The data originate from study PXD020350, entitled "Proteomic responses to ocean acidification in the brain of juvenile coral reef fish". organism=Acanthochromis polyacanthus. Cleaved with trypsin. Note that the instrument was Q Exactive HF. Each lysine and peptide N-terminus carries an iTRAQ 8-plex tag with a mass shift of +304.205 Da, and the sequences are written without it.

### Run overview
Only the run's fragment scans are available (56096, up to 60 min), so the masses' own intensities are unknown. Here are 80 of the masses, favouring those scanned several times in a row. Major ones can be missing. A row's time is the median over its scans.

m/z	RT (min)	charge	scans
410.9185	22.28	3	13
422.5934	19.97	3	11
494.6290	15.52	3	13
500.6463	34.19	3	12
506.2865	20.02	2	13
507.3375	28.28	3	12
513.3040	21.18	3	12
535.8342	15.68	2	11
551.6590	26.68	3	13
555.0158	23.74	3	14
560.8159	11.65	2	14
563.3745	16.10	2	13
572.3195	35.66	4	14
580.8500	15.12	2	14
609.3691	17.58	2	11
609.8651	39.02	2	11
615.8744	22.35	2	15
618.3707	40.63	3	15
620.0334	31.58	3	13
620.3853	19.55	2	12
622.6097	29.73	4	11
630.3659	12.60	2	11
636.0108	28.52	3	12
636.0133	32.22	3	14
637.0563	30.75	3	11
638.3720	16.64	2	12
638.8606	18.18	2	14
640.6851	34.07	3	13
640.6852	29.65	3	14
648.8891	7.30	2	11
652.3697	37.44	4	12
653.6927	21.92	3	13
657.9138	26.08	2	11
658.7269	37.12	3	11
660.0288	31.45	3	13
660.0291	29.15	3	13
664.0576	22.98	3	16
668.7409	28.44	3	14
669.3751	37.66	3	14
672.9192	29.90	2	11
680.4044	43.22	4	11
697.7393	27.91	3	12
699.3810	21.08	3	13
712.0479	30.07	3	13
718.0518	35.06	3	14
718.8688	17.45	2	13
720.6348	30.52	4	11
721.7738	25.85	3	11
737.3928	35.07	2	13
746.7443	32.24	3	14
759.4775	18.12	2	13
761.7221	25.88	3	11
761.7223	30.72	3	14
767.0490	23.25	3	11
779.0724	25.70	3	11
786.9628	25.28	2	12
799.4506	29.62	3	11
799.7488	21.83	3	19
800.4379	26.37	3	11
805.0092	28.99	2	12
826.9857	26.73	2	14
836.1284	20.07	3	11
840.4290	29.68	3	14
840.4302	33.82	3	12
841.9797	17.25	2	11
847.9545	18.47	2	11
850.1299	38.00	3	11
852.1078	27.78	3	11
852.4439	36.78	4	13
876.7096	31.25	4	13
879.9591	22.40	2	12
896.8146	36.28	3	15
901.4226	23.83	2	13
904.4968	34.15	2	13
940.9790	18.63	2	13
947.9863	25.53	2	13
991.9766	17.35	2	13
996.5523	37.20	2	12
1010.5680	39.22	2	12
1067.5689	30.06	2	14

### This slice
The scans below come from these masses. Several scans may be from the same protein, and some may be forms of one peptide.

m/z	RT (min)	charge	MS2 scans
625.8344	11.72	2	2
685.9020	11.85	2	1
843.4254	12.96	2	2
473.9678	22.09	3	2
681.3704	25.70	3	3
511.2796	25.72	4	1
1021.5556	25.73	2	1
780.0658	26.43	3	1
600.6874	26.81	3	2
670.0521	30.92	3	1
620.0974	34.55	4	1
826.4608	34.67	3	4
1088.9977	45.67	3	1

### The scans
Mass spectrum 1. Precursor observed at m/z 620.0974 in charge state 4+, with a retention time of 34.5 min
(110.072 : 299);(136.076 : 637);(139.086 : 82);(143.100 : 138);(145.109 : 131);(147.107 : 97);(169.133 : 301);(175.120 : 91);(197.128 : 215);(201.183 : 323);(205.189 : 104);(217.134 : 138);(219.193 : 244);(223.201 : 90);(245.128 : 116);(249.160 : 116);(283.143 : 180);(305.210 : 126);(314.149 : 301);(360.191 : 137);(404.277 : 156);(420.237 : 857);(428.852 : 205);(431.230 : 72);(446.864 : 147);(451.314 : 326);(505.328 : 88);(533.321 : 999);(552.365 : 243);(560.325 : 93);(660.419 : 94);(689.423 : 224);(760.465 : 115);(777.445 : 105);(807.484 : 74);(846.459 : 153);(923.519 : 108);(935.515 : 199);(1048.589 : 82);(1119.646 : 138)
Likeliest peptide: DIPFSAIYFPVYAHTK
Assignment confidence: very high, 99%
Source protein: Solute carrier family 25 member 12 (A0A3Q1G2I8)
Annotation:
(110.072 : 299) = imm H;(136.076 : 637) = imm Y;(139.086 : 82) = unassigned;(143.100 : 138) = unassigned;(145.109 : 131) = unassigned;(147.107 : 97) = unassigned;(169.133 : 301) = internal-PV-CO;(175.120 : 91) = unassigned;(197.128 : 215) = internal-PV;(201.183 : 323) = unassigned;(205.189 : 104) = unassigned;(217.134 : 138) = internal-PF-CO;(219.193 : 244) = unassigned;(223.201 : 90) = unassigned;(245.128 : 116) = internal-PF;(249.160 : 116) = unassigned;(283.143 : 180) = unassigned;(305.210 : 126) = cleaved tag;(314.149 : 301) = unassigned;(360.191 : 137) = internal-PVY;(404.277 : 156) = unassigned;(420.237 : 857) = b1;(428.852 : 205) = unassigned;(431.230 : 72) = internal-PVYA;(446.864 : 147) = unassigned;(451.314 : 326) = y1;(505.328 : 88) = a2;(533.321 : 999) = b2;(552.365 : 243) = y2;(560.325 : 93) = y7²⁺;(660.419 : 94) = unassigned;(689.423 : 224) = y3;(760.465 : 115) = y4;(777.445 : 105) = b4;(807.484 : 74) = unassigned;(846.459 : 153) = b5-H2O;(923.519 : 108) = y5;(935.515 : 199) = b6;(1048.589 : 82) = b7;(1119.646 : 138) = y7

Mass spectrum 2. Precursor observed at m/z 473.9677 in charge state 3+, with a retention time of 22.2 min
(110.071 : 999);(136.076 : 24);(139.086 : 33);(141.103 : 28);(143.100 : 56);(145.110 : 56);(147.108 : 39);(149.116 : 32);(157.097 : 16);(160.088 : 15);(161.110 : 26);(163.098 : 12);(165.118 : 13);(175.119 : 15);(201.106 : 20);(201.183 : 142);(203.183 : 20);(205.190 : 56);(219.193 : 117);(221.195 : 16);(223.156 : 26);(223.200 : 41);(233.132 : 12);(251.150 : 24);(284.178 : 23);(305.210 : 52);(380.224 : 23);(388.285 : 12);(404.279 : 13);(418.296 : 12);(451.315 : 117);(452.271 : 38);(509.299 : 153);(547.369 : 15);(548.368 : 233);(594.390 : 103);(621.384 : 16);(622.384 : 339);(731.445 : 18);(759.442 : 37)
Likeliest peptide: FGLHLPK
Assignment confidence: very high, 98%
Source protein: Solute carrier family 25 member 12 (A0A3Q1G2I8)
Annotation:
(110.071 : 999) = imm H;(136.076 : 24) = unassigned;(139.086 : 33) = unassigned;(141.103 : 28) = unassigned;(143.100 : 56) = unassigned;(145.110 : 56) = unassigned;(147.108 : 39) = unassigned;(149.116 : 32) = unassigned;(157.097 : 16) = unassigned;(160.088 : 15) = unassigned;(161.110 : 26) = unassigned;(163.098 : 12) = unassigned;(165.118 : 13) = unassigned;(175.119 : 15) = unassigned;(201.106 : 20) = unassigned;(201.183 : 142) = unassigned;(203.183 : 20) = unassigned;(205.190 : 56) = unassigned;(219.193 : 117) = unassigned;(221.195 : 16) = unassigned;(223.156 : 26) = internal-LH-CO;(223.200 : 41) = unassigned;(233.132 : 12) = unassigned;(251.150 : 24) = internal-LH;(284.178 : 23) = unassigned;(305.210 : 52) = cleaved tag;(380.224 : 23) = b4²⁺;(388.285 : 12) = unassigned;(404.279 : 13) = unassigned;(418.296 : 12) = unassigned;(451.315 : 117) = y1;(452.271 : 38) = unassigned;(509.299 : 153) = b2;(547.369 : 15) = unassigned;(548.368 : 233) = y2;(594.390 : 103) = a3;(621.384 : 16) = unassigned;(622.384 : 339) = b3;(731.445 : 18) = a4;(759.442 : 37) = b4

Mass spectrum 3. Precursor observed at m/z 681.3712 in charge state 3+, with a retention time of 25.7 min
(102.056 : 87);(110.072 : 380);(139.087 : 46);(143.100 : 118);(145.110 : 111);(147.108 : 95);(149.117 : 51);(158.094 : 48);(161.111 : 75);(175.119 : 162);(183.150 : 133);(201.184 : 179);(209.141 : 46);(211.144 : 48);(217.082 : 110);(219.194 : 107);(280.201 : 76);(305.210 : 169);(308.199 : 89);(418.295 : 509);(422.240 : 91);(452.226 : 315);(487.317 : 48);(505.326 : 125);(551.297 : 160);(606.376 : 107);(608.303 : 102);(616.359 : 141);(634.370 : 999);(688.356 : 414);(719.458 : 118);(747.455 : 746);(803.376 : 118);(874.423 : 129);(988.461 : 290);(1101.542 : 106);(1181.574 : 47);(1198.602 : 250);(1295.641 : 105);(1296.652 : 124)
Likeliest peptide: ISELPPINADHVGGYR
Assignment confidence: very high, 99%
Source protein: Solute carrier family 25 member 12 (A0A3Q1G2I8)
Annotation:
(102.056 : 87) = imm E;(110.072 : 380) = imm H;(139.087 : 46) = unassigned;(143.100 : 118) = unassigned;(145.110 : 111) = unassigned;(147.108 : 95) = unassigned;(149.117 : 51) = unassigned;(158.094 : 48) = y1-NH3;(161.111 : 75) = unassigned;(175.119 : 162) = y1;(183.150 : 133) = internal-LP-CO;(201.184 : 179) = unassigned;(209.141 : 46) = unassigned;(211.144 : 48) = internal-LP;(217.082 : 110) = internal-SE;(219.194 : 107) = unassigned;(280.201 : 76) = unassigned;(305.210 : 169) = unassigned;(308.199 : 89) = internal-LPP;(418.295 : 509) = b1;(422.240 : 91) = internal-PPIN;(452.226 : 315) = y4;(487.317 : 48) = b2-H2O;(505.326 : 125) = b2;(551.297 : 160) = y5;(606.376 : 107) = a3;(608.303 : 102) = internal-PPINAD;(616.359 : 141) = b3-H2O;(634.370 : 999) = b3;(688.356 : 414) = y6;(719.458 : 118) = a4;(747.455 : 746) = b4;(803.376 : 118) = y7;(874.423 : 129) = y8;(988.461 : 290) = y9;(1101.542 : 106) = y10;(1181.574 : 47) = y11-NH3;(1198.602 : 250) = y11;(1295.641 : 105) = y12;(1296.652 : 124) = y12+i

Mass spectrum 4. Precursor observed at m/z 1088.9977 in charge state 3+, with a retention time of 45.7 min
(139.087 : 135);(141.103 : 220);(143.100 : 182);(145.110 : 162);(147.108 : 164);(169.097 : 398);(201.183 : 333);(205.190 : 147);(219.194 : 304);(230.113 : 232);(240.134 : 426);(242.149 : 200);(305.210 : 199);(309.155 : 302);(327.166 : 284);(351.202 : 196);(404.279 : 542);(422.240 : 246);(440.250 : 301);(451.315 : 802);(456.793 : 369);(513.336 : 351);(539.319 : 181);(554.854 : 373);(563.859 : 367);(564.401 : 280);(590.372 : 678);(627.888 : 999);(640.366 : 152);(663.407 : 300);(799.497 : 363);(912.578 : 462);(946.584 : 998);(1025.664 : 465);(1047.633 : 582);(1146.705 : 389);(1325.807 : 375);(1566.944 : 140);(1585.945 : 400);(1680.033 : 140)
Likeliest peptide: VGPLQLLTAGAIAGIPAASLVTPADVIK
Assignment confidence: high, 90%
Source protein: Solute carrier family 25 member 12 (A0A3Q1G2I8)
Annotation:
(139.087 : 135) = unassigned;(141.103 : 220) = internal-PA-CO;(143.100 : 182) = unassigned;(145.110 : 162) = unassigned;(147.108 : 164) = unassigned;(169.097 : 398) = internal-PA;(201.183 : 333) = unassigned;(205.190 : 147) = unassigned;(219.194 : 304) = unassigned;(230.113 : 232) = internal-TAG;(240.134 : 426) = internal-PAA;(242.149 : 200) = internal-LQ;(305.210 : 199) = cleaved tag;(309.155 : 302) = unassigned;(327.166 : 284) = internal-PAAS;(351.202 : 196) = unassigned;(404.279 : 542) = b1;(422.240 : 246) = unassigned;(440.250 : 301) = internal-PAASL;(451.315 : 802) = y1;(456.793 : 369) = unassigned;(513.336 : 351) = unassigned;(539.319 : 181) = internal-PAASLV;(554.854 : 373) = unassigned;(563.859 : 367) = unassigned;(564.401 : 280) = y2;(590.372 : 678) = unassigned;(627.888 : 999) = unassigned;(640.366 : 152) = unassigned;(663.407 : 300) = unassigned;(799.497 : 363) = b5;(912.578 : 462) = b6;(946.584 : 998) = y6;(1025.664 : 465) = b7;(1047.633 : 582) = y7;(1146.705 : 389) = y8;(1325.807 : 375) = b11;(1566.944 : 140) = b14;(1585.945 : 400) = y13;(1680.033 : 140) = b15

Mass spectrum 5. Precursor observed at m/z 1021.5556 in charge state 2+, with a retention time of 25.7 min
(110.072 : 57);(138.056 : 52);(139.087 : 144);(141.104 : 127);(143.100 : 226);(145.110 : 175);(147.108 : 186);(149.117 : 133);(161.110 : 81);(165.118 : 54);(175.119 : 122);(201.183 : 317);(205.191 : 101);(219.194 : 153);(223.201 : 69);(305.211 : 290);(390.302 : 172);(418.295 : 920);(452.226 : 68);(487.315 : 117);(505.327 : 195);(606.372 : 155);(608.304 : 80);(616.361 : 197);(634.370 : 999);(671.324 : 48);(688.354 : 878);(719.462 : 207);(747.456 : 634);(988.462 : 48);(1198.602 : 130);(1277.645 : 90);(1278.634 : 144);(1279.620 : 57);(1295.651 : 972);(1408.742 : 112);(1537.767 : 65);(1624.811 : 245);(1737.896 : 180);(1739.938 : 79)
The same neutral mass as scan 3, at another charge and at about the same time. Recurring here: that scan's b3, b4, y1, y4, y6, y9, y11 and y12.
Likeliest peptide: ISELPPINADHVGGYR
Assignment confidence: very high, 99%
Source protein: Solute carrier family 25 member 12 (A0A3Q1G2I8)
Annotation:
(110.072 : 57) = imm H;(138.056 : 52) = unassigned;(139.087 : 144) = unassigned;(141.104 : 127) = unassigned;(143.100 : 226) = unassigned;(145.110 : 175) = unassigned;(147.108 : 186) = unassigned;(149.117 : 133) = unassigned;(161.110 : 81) = unassigned;(165.118 : 54) = unassigned;(175.119 : 122) = y1;(201.183 : 317) = unassigned;(205.191 : 101) = unassigned;(219.194 : 153) = unassigned;(223.201 : 69) = unassigned;(305.211 : 290) = cleaved tag;(390.302 : 172) = a1;(418.295 : 920) = b1;(452.226 : 68) = y4;(487.315 : 117) = b2-H2O;(505.327 : 195) = b2;(606.372 : 155) = a3;(608.304 : 80) = internal-PPINAD;(616.361 : 197) = b3-H2O;(634.370 : 999) = b3;(671.324 : 48) = y6-NH3;(688.354 : 878) = y6;(719.462 : 207) = a4;(747.456 : 634) = b4;(988.462 : 48) = y9;(1198.602 : 130) = y11;(1277.645 : 90) = y12-H2O;(1278.634 : 144) = y12-NH3;(1279.620 : 57) = unassigned;(1295.651 : 972) = y12;(1408.742 : 112) = y13;(1537.767 : 65) = y14;(1624.811 : 245) = y15;(1737.896 : 180) = unassigned;(1739.938 : 79) = unassigned

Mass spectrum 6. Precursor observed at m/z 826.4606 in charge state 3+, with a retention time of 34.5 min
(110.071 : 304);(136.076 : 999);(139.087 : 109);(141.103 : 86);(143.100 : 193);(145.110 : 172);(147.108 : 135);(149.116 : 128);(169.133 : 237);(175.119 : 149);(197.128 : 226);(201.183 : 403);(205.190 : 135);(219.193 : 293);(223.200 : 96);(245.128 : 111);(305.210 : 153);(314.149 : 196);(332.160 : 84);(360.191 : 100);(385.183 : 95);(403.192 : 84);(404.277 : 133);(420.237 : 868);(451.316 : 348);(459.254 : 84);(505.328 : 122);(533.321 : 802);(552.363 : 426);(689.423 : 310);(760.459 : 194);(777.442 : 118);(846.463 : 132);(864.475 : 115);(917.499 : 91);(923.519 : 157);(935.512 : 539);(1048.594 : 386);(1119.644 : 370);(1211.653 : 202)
Same neutral mass as scan 1, at another charge and at about the same time. Shared peaks include that scan's b6, b7, y1, y2, y3, y4, y5 and y7.
Likeliest peptide: DIPFSAIYFPVYAHTK
Assignment confidence: very high, 99%
Source protein: Solute carrier family 25 member 12 (A0A3Q1G2I8)
Annotation:
(110.071 : 304) = imm H;(136.076 : 999) = imm Y;(139.087 : 109) = unassigned;(141.103 : 86) = unassigned;(143.100 : 193) = unassigned;(145.110 : 172) = unassigned;(147.108 : 135) = unassigned;(149.116 : 128) = unassigned;(169.133 : 237) = internal-PV-CO;(175.119 : 149) = unassigned;(197.128 : 226) = internal-PV;(201.183 : 403) = unassigned;(205.190 : 135) = unassigned;(219.193 : 293) = unassigned;(223.200 : 96) = unassigned;(245.128 : 111) = internal-PF;(305.210 : 153) = cleaved tag;(314.149 : 196) = internal-PFS-H2O;(332.160 : 84) = internal-PFS;(360.191 : 100) = internal-PVY;(385.183 : 95) = unassigned;(403.192 : 84) = unassigned;(404.277 : 133) = unassigned;(420.237 : 868) = b1;(451.316 : 348) = y1;(459.254 : 84) = unassigned;(505.328 : 122) = a2;(533.321 : 802) = b2;(552.363 : 426) = y2;(689.423 : 310) = y3;(760.459 : 194) = y4;(777.442 : 118) = b4;(846.463 : 132) = b5-H2O;(864.475 : 115) = b5;(917.499 : 91) = b6-H2O;(923.519 : 157) = y5;(935.512 : 539) = b6;(1048.594 : 386) = b7;(1119.644 : 370) = y7;(1211.653 : 202) = b8

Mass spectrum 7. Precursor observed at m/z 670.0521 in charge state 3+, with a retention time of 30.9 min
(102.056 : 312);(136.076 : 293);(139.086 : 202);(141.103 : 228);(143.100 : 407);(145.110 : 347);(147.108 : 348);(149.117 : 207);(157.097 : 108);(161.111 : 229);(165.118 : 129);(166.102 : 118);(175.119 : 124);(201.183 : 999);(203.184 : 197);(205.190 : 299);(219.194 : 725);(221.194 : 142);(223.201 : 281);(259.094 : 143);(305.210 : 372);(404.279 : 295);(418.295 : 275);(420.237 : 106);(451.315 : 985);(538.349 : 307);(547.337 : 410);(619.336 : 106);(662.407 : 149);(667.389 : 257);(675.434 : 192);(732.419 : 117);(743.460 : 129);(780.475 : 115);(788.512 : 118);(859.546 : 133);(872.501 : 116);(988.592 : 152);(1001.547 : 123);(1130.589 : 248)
Likeliest peptide: VISALAEVDSGPNK
Assignment confidence: very high, 99%
Source protein: plus-end-directed kinesin ATPase (A0A3Q1FGJ2)
Annotation:
(102.056 : 312) = imm E;(136.076 : 293) = unassigned;(139.086 : 202) = unassigned;(141.103 : 228) = unassigned;(143.100 : 407) = unassigned;(145.110 : 347) = unassigned;(147.108 : 348) = unassigned;(149.117 : 207) = unassigned;(157.097 : 108) = unassigned;(161.111 : 229) = unassigned;(165.118 : 129) = unassigned;(166.102 : 118) = unassigned;(175.119 : 124) = unassigned;(201.183 : 999) = unassigned;(203.184 : 197) = unassigned;(205.190 : 299) = unassigned;(219.194 : 725) = unassigned;(221.194 : 142) = unassigned;(223.201 : 281) = unassigned;(259.094 : 143) = unassigned;(305.210 : 372) = cleaved tag;(404.279 : 295) = b1;(418.295 : 275) = unassigned;(420.237 : 106) = unassigned;(451.315 : 985) = y1;(538.349 : 307) = unassigned;(547.337 : 410) = unassigned;(619.336 : 106) = unassigned;(662.407 : 149) = y3;(667.389 : 257) = unassigned;(675.434 : 192) = b4;(732.419 : 117) = unassigned;(743.460 : 129) = unassigned;(780.475 : 115) = unassigned;(788.512 : 118) = b5;(859.546 : 133) = b6;(872.501 : 116) = unassigned;(988.592 : 152) = b7;(1001.547 : 123) = unassigned;(1130.589 : 248) = unassigned

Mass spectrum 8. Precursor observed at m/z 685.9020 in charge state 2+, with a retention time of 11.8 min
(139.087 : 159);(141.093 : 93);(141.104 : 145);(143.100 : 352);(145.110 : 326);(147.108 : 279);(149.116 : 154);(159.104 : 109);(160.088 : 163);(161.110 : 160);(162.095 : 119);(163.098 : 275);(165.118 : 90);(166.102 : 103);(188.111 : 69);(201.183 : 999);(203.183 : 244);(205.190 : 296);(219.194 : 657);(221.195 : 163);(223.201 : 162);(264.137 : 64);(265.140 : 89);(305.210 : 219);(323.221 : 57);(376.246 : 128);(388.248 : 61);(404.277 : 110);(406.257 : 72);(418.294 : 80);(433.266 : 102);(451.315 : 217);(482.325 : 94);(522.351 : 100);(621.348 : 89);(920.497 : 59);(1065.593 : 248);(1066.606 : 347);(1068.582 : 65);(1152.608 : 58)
Likeliest peptide: VTQESAK
Assignment confidence: high, 90%
Source protein: Tubby-related protein 4 (A0A3Q1HCU1)
Annotation:
(139.087 : 159) = unassigned;(141.093 : 93) = unassigned;(141.104 : 145) = unassigned;(143.100 : 352) = unassigned;(145.110 : 326) = unassigned;(147.108 : 279) = unassigned;(149.116 : 154) = unassigned;(159.104 : 109) = unassigned;(160.088 : 163) = unassigned;(161.110 : 160) = unassigned;(162.095 : 119) = unassigned;(163.098 : 275) = unassigned;(165.118 : 90) = unassigned;(166.102 : 103) = unassigned;(188.111 : 69) = unassigned;(201.183 : 999) = unassigned;(203.183 : 244) = unassigned;(205.190 : 296) = unassigned;(219.194 : 657) = unassigned;(221.195 : 163) = unassigned;(223.201 : 162) = unassigned;(264.137 : 64) = unassigned;(265.140 : 89) = unassigned;(305.210 : 219) = cleaved tag;(323.221 : 57) = unassigned;(376.246 : 128) = unassigned;(388.248 : 61) = unassigned;(404.277 : 110) = b1;(406.257 : 72) = unassigned;(418.294 : 80) = unassigned;(433.266 : 102) = unassigned;(451.315 : 217) = y1;(482.325 : 94) = unassigned;(522.351 : 100) = y2;(621.348 : 89) = unassigned;(920.497 : 59) = b6;(1065.593 : 248) = unassigned;(1066.606 : 347) = unassigned;(1068.582 : 65) = unassigned;(1152.608 : 58) = unassigned

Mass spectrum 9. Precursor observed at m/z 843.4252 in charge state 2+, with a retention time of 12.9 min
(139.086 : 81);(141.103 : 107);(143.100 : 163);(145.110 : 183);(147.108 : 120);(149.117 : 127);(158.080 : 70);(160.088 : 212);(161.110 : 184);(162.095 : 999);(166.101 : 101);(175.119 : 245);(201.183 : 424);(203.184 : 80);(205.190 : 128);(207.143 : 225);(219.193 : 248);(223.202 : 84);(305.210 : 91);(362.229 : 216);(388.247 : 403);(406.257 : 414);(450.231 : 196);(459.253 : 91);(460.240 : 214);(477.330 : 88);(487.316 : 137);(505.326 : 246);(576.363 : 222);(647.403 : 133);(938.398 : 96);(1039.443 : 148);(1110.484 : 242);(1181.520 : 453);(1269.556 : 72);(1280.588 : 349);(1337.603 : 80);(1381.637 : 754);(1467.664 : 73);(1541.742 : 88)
Likeliest peptide: TVAATNMNETSSR
Assignment confidence: very high, 99%
Source protein: plus-end-directed kinesin ATPase (A0A3Q1FGJ2)
Annotation:
(139.086 : 81) = unassigned;(141.103 : 107) = unassigned;(143.100 : 163) = unassigned;(145.110 : 183) = unassigned;(147.108 : 120) = unassigned;(149.117 : 127) = unassigned;(158.080 : 70) = unassigned;(160.088 : 212) = unassigned;(161.110 : 184) = unassigned;(162.095 : 999) = unassigned;(166.101 : 101) = unassigned;(175.119 : 245) = y1;(201.183 : 424) = unassigned;(203.184 : 80) = unassigned;(205.190 : 128) = unassigned;(207.143 : 225) = unassigned;(219.193 : 248) = unassigned;(223.202 : 84) = unassigned;(305.210 : 91) = cleaved tag;(362.229 : 216) = unassigned;(388.247 : 403) = unassigned;(406.257 : 414) = b1;(450.231 : 196) = y4;(459.253 : 91) = unassigned;(460.240 : 214) = unassigned;(477.330 : 88) = a2;(487.316 : 137) = b2-H2O;(505.326 : 246) = b2;(576.363 : 222) = b3;(647.403 : 133) = b4;(938.398 : 96) = y8;(1039.443 : 148) = y9;(1110.484 : 242) = y10;(1181.520 : 453) = y11;(1269.556 : 72) = unassigned;(1280.588 : 349) = y12;(1337.603 : 80) = unassigned;(1381.637 : 754) = unassigned;(1467.664 : 73) = unassigned;(1541.742 : 88) = unassigned

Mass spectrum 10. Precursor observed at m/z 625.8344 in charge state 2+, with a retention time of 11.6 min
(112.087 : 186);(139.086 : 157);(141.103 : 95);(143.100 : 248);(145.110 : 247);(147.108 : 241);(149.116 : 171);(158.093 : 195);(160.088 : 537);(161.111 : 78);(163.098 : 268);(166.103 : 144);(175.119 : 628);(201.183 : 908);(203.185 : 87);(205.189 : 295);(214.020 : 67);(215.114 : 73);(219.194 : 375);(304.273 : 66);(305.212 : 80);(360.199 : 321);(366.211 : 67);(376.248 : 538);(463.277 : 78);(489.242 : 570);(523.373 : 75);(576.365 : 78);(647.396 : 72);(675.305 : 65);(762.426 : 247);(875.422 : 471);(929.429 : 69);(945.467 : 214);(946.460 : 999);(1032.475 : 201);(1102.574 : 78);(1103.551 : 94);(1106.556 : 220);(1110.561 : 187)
Likeliest peptide: ASLADEQGR
Assignment confidence: very high, 99%
Source protein: Solute carrier family 25 member 12 (A0A3Q1G2I8)
Annotation:
(112.087 : 186) = imm R-NH3;(139.086 : 157) = unassigned;(141.103 : 95) = unassigned;(143.100 : 248) = unassigned;(145.110 : 247) = unassigned;(147.108 : 241) = unassigned;(149.116 : 171) = unassigned;(158.093 : 195) = y1-NH3;(160.088 : 537) = unassigned;(161.111 : 78) = unassigned;(163.098 : 268) = unassigned;(166.103 : 144) = unassigned;(175.119 : 628) = y1;(201.183 : 908) = unassigned;(203.185 : 87) = unassigned;(205.189 : 295) = unassigned;(214.020 : 67) = unassigned;(215.114 : 73) = y2-NH3;(219.194 : 375) = unassigned;(304.273 : 66) = unassigned;(305.212 : 80) = cleaved tag;(360.199 : 321) = y3;(366.211 : 67) = unassigned;(376.248 : 538) = b1;(463.277 : 78) = b2;(489.242 : 570) = y4;(523.373 : 75) = unassigned;(576.365 : 78) = b3;(647.396 : 72) = b4;(675.305 : 65) = y6;(762.426 : 247) = b5;(875.422 : 471) = y8;(929.429 : 69) = unassigned;(945.467 : 214) = unassigned;(946.460 : 999) = unassigned;(1032.475 : 201) = unassigned;(1102.574 : 78) = unassigned;(1103.551 : 94) = unassigned;(1106.556 : 220) = unassigned;(1110.561 : 187) = unassigned

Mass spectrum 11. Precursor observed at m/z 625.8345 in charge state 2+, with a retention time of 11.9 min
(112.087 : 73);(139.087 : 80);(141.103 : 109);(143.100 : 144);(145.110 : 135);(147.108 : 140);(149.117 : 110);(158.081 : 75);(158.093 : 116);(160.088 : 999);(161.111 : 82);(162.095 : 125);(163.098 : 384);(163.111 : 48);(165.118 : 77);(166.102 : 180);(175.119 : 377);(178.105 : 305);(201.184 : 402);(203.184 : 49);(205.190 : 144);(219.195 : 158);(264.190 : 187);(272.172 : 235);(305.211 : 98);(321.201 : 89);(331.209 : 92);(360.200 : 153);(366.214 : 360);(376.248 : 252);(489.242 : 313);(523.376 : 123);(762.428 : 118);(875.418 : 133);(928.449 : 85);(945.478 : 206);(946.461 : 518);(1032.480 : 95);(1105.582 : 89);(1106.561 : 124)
The same precursor as scan 10 and at about the same time. Recurring here: that scan's b1, b5, y1, y3, y4 and y8.
Likeliest peptide: ASLADEQGR
Assignment confidence: very high, 99%
Source protein: Solute carrier family 25 member 12 (A0A3Q1G2I8)
Annotation:
(112.087 : 73) = imm R-NH3;(139.087 : 80) = unassigned;(141.103 : 109) = unassigned;(143.100 : 144) = unassigned;(145.110 : 135) = unassigned;(147.108 : 140) = unassigned;(149.117 : 110) = unassigned;(158.081 : 75) = unassigned;(158.093 : 116) = y1-NH3;(160.088 : 999) = unassigned;(161.111 : 82) = unassigned;(162.095 : 125) = unassigned;(163.098 : 384) = unassigned;(163.111 : 48) = unassigned;(165.118 : 77) = unassigned;(166.102 : 180) = unassigned;(175.119 : 377) = y1;(178.105 : 305) = unassigned;(201.184 : 402) = unassigned;(203.184 : 49) = unassigned;(205.190 : 144) = unassigned;(219.195 : 158) = unassigned;(264.190 : 187) = unassigned;(272.172 : 235) = unassigned;(305.211 : 98) = cleaved tag;(321.201 : 89) = unassigned;(331.209 : 92) = unassigned;(360.200 : 153) = y3;(366.214 : 360) = unassigned;(376.248 : 252) = b1;(489.242 : 313) = y4;(523.376 : 123) = unassigned;(762.428 : 118) = b5;(875.418 : 133) = y8;(928.449 : 85) = unassigned;(945.478 : 206) = unassigned;(946.461 : 518) = unassigned;(1032.480 : 95) = unassigned;(1105.582 : 89) = unassigned;(1106.561 : 124) = unassigned

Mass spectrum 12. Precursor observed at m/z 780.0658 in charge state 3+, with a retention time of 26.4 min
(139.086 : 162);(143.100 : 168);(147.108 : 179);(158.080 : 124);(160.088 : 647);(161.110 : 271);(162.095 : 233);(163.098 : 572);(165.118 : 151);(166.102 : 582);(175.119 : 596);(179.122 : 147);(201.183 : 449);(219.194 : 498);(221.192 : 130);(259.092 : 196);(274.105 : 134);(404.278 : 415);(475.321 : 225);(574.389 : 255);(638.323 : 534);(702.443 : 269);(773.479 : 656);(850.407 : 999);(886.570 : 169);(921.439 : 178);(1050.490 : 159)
Likeliest peptide: VAVQAISADEEAPDYGSGVR
Assignment confidence: very high, 99%
Source protein: plus-end-directed kinesin ATPase (A0A3Q1FGJ2)
Annotation:
(139.086 : 162) = unassigned;(143.100 : 168) = unassigned;(147.108 : 179) = unassigned;(158.080 : 124) = unassigned;(160.088 : 647) = unassigned;(161.110 : 271) = unassigned;(162.095 : 233) = unassigned;(163.098 : 572) = unassigned;(165.118 : 151) = unassigned;(166.102 : 582) = unassigned;(175.119 : 596) = y1;(179.122 : 147) = unassigned;(201.183 : 449) = unassigned;(219.194 : 498) = unassigned;(221.192 : 130) = unassigned;(259.092 : 196) = internal-EE;(274.105 : 134) = internal-SAD;(404.278 : 415) = b1;(475.321 : 225) = b2;(574.389 : 255) = b3;(638.323 : 534) = y6;(702.443 : 269) = b4;(773.479 : 656) = b5;(850.407 : 999) = y8;(886.570 : 169) = b6;(921.439 : 178) = y9;(1050.490 : 159) = y10

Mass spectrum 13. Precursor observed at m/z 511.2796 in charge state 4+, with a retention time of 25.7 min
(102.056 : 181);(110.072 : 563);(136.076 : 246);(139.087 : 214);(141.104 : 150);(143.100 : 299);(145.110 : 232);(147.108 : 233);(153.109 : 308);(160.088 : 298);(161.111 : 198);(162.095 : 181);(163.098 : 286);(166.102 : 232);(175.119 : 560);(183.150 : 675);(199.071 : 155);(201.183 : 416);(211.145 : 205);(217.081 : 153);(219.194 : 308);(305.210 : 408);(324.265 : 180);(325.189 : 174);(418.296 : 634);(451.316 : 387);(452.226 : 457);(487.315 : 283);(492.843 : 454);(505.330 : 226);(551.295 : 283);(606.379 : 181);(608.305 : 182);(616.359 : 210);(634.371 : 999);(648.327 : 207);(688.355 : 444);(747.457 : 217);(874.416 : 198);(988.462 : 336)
The same neutral mass as scan 3, at another charge and at about the same time. Recurring here: scan 3's b3, b4, y1, y4, y5, y6, y8 and y9.
Likeliest peptide: ISELPPINADHVGGYR
Assignment confidence: very high, 99%
Source protein: Solute carrier family 25 member 12 (A0A3Q1G2I8)
Annotation:
(102.056 : 181) = imm E;(110.072 : 563) = imm H;(136.076 : 246) = imm Y;(139.087 : 214) = unassigned;(141.104 : 150) = unassigned;(143.100 : 299) = unassigned;(145.110 : 232) = unassigned;(147.108 : 233) = unassigned;(153.109 : 308) = unassigned;(160.088 : 298) = unassigned;(161.111 : 198) = unassigned;(162.095 : 181) = unassigned;(163.098 : 286) = unassigned;(166.102 : 232) = unassigned;(175.119 : 560) = y1;(183.150 : 675) = internal-LP-CO;(199.071 : 155) = internal-SE-H2O;(201.183 : 416) = unassigned;(211.145 : 205) = internal-LP;(217.081 : 153) = internal-SE;(219.194 : 308) = unassigned;(305.210 : 408) = unassigned;(324.265 : 180) = unassigned;(325.189 : 174) = internal-PIN;(418.296 : 634) = b1;(451.316 : 387) = unassigned;(452.226 : 457) = y4;(487.315 : 283) = b2-H2O;(492.843 : 454) = unassigned;(505.330 : 226) = b2;(551.295 : 283) = y5;(606.379 : 181) = a3;(608.305 : 182) = internal-PPINAD;(616.359 : 210) = b3-H2O;(634.371 : 999) = b3;(648.327 : 207) = y12²⁺;(688.355 : 444) = y6;(747.457 : 217) = b4;(874.416 : 198) = y8;(988.462 : 336) = y9

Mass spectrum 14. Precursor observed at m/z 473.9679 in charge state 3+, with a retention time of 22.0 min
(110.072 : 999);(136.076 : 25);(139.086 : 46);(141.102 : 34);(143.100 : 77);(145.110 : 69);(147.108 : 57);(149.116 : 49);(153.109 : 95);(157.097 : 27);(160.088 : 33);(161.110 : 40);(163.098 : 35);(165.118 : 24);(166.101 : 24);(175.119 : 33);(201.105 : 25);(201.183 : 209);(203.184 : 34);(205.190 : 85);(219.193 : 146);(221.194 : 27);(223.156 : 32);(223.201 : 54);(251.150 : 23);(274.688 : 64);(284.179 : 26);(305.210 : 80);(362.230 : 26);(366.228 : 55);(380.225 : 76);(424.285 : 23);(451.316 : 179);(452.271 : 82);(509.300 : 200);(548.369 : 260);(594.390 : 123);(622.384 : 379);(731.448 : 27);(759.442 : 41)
The same precursor as scan 2 and at about the same time. Recurring here: that scan's b2, b3, b4, b4²⁺, y1 and y2.
Likeliest peptide: FGLHLPK
Assignment confidence: very high, 98%
Source protein: Solute carrier family 25 member 12 (A0A3Q1G2I8)
Annotation:
(110.072 : 999) = imm H;(136.076 : 25) = unassigned;(139.086 : 46) = unassigned;(141.102 : 34) = unassigned;(143.100 : 77) = unassigned;(145.110 : 69) = unassigned;(147.108 : 57) = unassigned;(149.116 : 49) = unassigned;(153.109 : 95) = unassigned;(157.097 : 27) = unassigned;(160.088 : 33) = unassigned;(161.110 : 40) = unassigned;(163.098 : 35) = unassigned;(165.118 : 24) = unassigned;(166.101 : 24) = unassigned;(175.119 : 33) = unassigned;(201.105 : 25) = unassigned;(201.183 : 209) = unassigned;(203.184 : 34) = unassigned;(205.190 : 85) = unassigned;(219.193 : 146) = unassigned;(221.194 : 27) = unassigned;(223.156 : 32) = internal-LH-CO;(223.201 : 54) = unassigned;(251.150 : 23) = internal-LH;(274.688 : 64) = y2²⁺;(284.179 : 26) = unassigned;(305.210 : 80) = cleaved tag;(362.230 : 26) = unassigned;(366.228 : 55) = unassigned;(380.225 : 76) = b4²⁺;(424.285 : 23) = a1;(451.316 : 179) = y1;(452.271 : 82) = unassigned;(509.300 : 200) = b2;(548.369 : 260) = y2;(594.390 : 123) = a3;(622.384 : 379) = b3;(731.448 : 27) = a4;(759.442 : 41) = b4

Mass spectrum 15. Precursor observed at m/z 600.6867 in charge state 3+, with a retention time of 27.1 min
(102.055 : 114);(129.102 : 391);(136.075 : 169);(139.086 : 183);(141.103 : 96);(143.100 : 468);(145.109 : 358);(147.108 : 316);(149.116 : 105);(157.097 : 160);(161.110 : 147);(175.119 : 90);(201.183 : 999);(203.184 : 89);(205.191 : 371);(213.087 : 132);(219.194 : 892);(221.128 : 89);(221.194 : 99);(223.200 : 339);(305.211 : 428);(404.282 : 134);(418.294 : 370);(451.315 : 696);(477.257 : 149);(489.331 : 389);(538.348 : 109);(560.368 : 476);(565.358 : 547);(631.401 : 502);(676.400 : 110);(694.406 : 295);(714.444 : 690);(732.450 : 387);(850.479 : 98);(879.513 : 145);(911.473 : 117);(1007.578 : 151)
Likeliest peptide: LAAATFAGVENK
Assignment confidence: very high, 99%
Source protein: Solute carrier family 25 member 12 (A0A3Q1G2I8)
Annotation:
(102.055 : 114) = imm E;(129.102 : 391) = internal-GV-CO;(136.075 : 169) = unassigned;(139.086 : 183) = unassigned;(141.103 : 96) = unassigned;(143.100 : 468) = unassigned;(145.109 : 358) = unassigned;(147.108 : 316) = unassigned;(149.116 : 105) = unassigned;(157.097 : 160) = internal-GV;(161.110 : 147) = unassigned;(175.119 : 90) = unassigned;(201.183 : 999) = unassigned;(203.184 : 89) = unassigned;(205.191 : 371) = unassigned;(213.087 : 132) = unassigned;(219.194 : 892) = unassigned;(221.128 : 89) = unassigned;(221.194 : 99) = unassigned;(223.200 : 339) = unassigned;(305.211 : 428) = cleaved tag;(404.282 : 134) = unassigned;(418.294 : 370) = b1;(451.315 : 696) = y1;(477.257 : 149) = unassigned;(489.331 : 389) = b2;(538.348 : 109) = unassigned;(560.368 : 476) = b3;(565.358 : 547) = y2;(631.401 : 502) = b4;(676.400 : 110) = unassigned;(694.406 : 295) = y3;(714.444 : 690) = b5-H2O;(732.450 : 387) = b5;(850.479 : 98) = y5;(879.513 : 145) = b6;(911.473 : 117) = unassigned;(1007.578 : 151) = b8

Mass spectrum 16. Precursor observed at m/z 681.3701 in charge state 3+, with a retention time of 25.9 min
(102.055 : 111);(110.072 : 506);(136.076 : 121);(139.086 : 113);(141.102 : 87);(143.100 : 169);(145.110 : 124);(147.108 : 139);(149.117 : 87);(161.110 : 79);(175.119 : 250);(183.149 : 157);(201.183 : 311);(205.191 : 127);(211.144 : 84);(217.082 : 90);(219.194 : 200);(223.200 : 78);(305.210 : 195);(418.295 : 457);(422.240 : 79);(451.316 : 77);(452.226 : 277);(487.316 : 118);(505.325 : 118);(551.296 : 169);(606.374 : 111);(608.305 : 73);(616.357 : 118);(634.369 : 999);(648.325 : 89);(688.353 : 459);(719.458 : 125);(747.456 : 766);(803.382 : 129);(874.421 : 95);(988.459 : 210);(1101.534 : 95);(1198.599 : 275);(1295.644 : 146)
Same neutral mass as scan 13, in a different charge state and at about the same time. The peaks in common include scan 13's b4, y1, y4, y5, y6, y8, y9 and y12²⁺.
Likeliest peptide: ISELPPINADHVGGYR
Assignment confidence: very high, 99%
Source protein: Solute carrier family 25 member 12 (A0A3Q1G2I8)
Annotation:
(102.055 : 111) = imm E;(110.072 : 506) = imm H;(136.076 : 121) = imm Y;(139.086 : 113) = unassigned;(141.102 : 87) = unassigned;(143.100 : 169) = unassigned;(145.110 : 124) = unassigned;(147.108 : 139) = unassigned;(149.117 : 87) = unassigned;(161.110 : 79) = unassigned;(175.119 : 250) = y1;(183.149 : 157) = internal-LP-CO;(201.183 : 311) = unassigned;(205.191 : 127) = unassigned;(211.144 : 84) = internal-LP;(217.082 : 90) = internal-SE;(219.194 : 200) = unassigned;(223.200 : 78) = unassigned;(305.210 : 195) = cleaved tag;(418.295 : 457) = b1;(422.240 : 79) = internal-PPIN;(451.316 : 77) = unassigned;(452.226 : 277) = y4;(487.316 : 118) = b2-H2O;(505.325 : 118) = b2;(551.296 : 169) = y5;(606.374 : 111) = a3;(608.305 : 73) = internal-PPINAD;(616.357 : 118) = b3-H2O;(634.369 : 999) = b3;(648.325 : 89) = y12²⁺;(688.353 : 459) = y6;(719.458 : 125) = a4;(747.456 : 766) = b4;(803.382 : 129) = y7;(874.421 : 95) = y8;(988.459 : 210) = y9;(1101.534 : 95) = y10;(1198.599 : 275) = y11;(1295.644 : 146) = y12

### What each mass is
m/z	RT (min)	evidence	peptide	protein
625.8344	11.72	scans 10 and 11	ASLADEQGR	Solute carrier family 25 member 12 (A0A3Q1G2I8)
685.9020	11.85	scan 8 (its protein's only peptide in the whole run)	VTQESAK	Tubby-related protein 4 (A0A3Q1HCU1) (rests on one peptide)
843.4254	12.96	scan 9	TVAATNMNETSSR	plus-end-directed kinesin ATPase (A0A3Q1FGJ2)
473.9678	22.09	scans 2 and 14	FGLHLPK	Solute carrier family 25 member 12 (A0A3Q1G2I8)
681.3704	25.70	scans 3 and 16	ISELPPINADHVGGYR	Solute carrier family 25 member 12 (A0A3Q1G2I8)
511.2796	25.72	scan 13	ISELPPINADHVGGYR	Solute carrier family 25 member 12 (A0A3Q1G2I8)
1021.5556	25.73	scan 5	ISELPPINADHVGGYR	Solute carrier family 25 member 12 (A0A3Q1G2I8)
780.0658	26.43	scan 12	VAVQAISADEEAPDYGSGVR	plus-end-directed kinesin ATPase (A0A3Q1FGJ2)
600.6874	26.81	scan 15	LAAATFAGVENK	Solute carrier family 25 member 12 (A0A3Q1G2I8)
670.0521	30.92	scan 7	VISALAEVDSGPNK	plus-end-directed kinesin ATPase (A0A3Q1FGJ2)
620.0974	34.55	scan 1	DIPFSAIYFPVYAHTK	Solute carrier family 25 member 12 (A0A3Q1G2I8)
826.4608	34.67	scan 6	DIPFSAIYFPVYAHTK	Solute carrier family 25 member 12 (A0A3Q1G2I8)
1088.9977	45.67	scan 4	VGPLQLLTAGAIAGIPAASLVTPADVIK	Solute carrier family 25 member 12 (A0A3Q1G2I8)

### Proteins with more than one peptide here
- Scans 1, 2, 3, 4, 5, 6, 10, 11, 13, 14, 15 and 16: 6 peptides of Solute carrier family 25 member 12 (A0A3Q1G2I8). These scans cover residues 492-544 and 626-660 of its 683 residues.
- Scans 7, 9 and 12: 3 peptides of plus-end-directed kinesin ATPase (A0A3Q1FGJ2). These scans cover residues 204-216, 281-294 and 884-903 of its 1661 residues.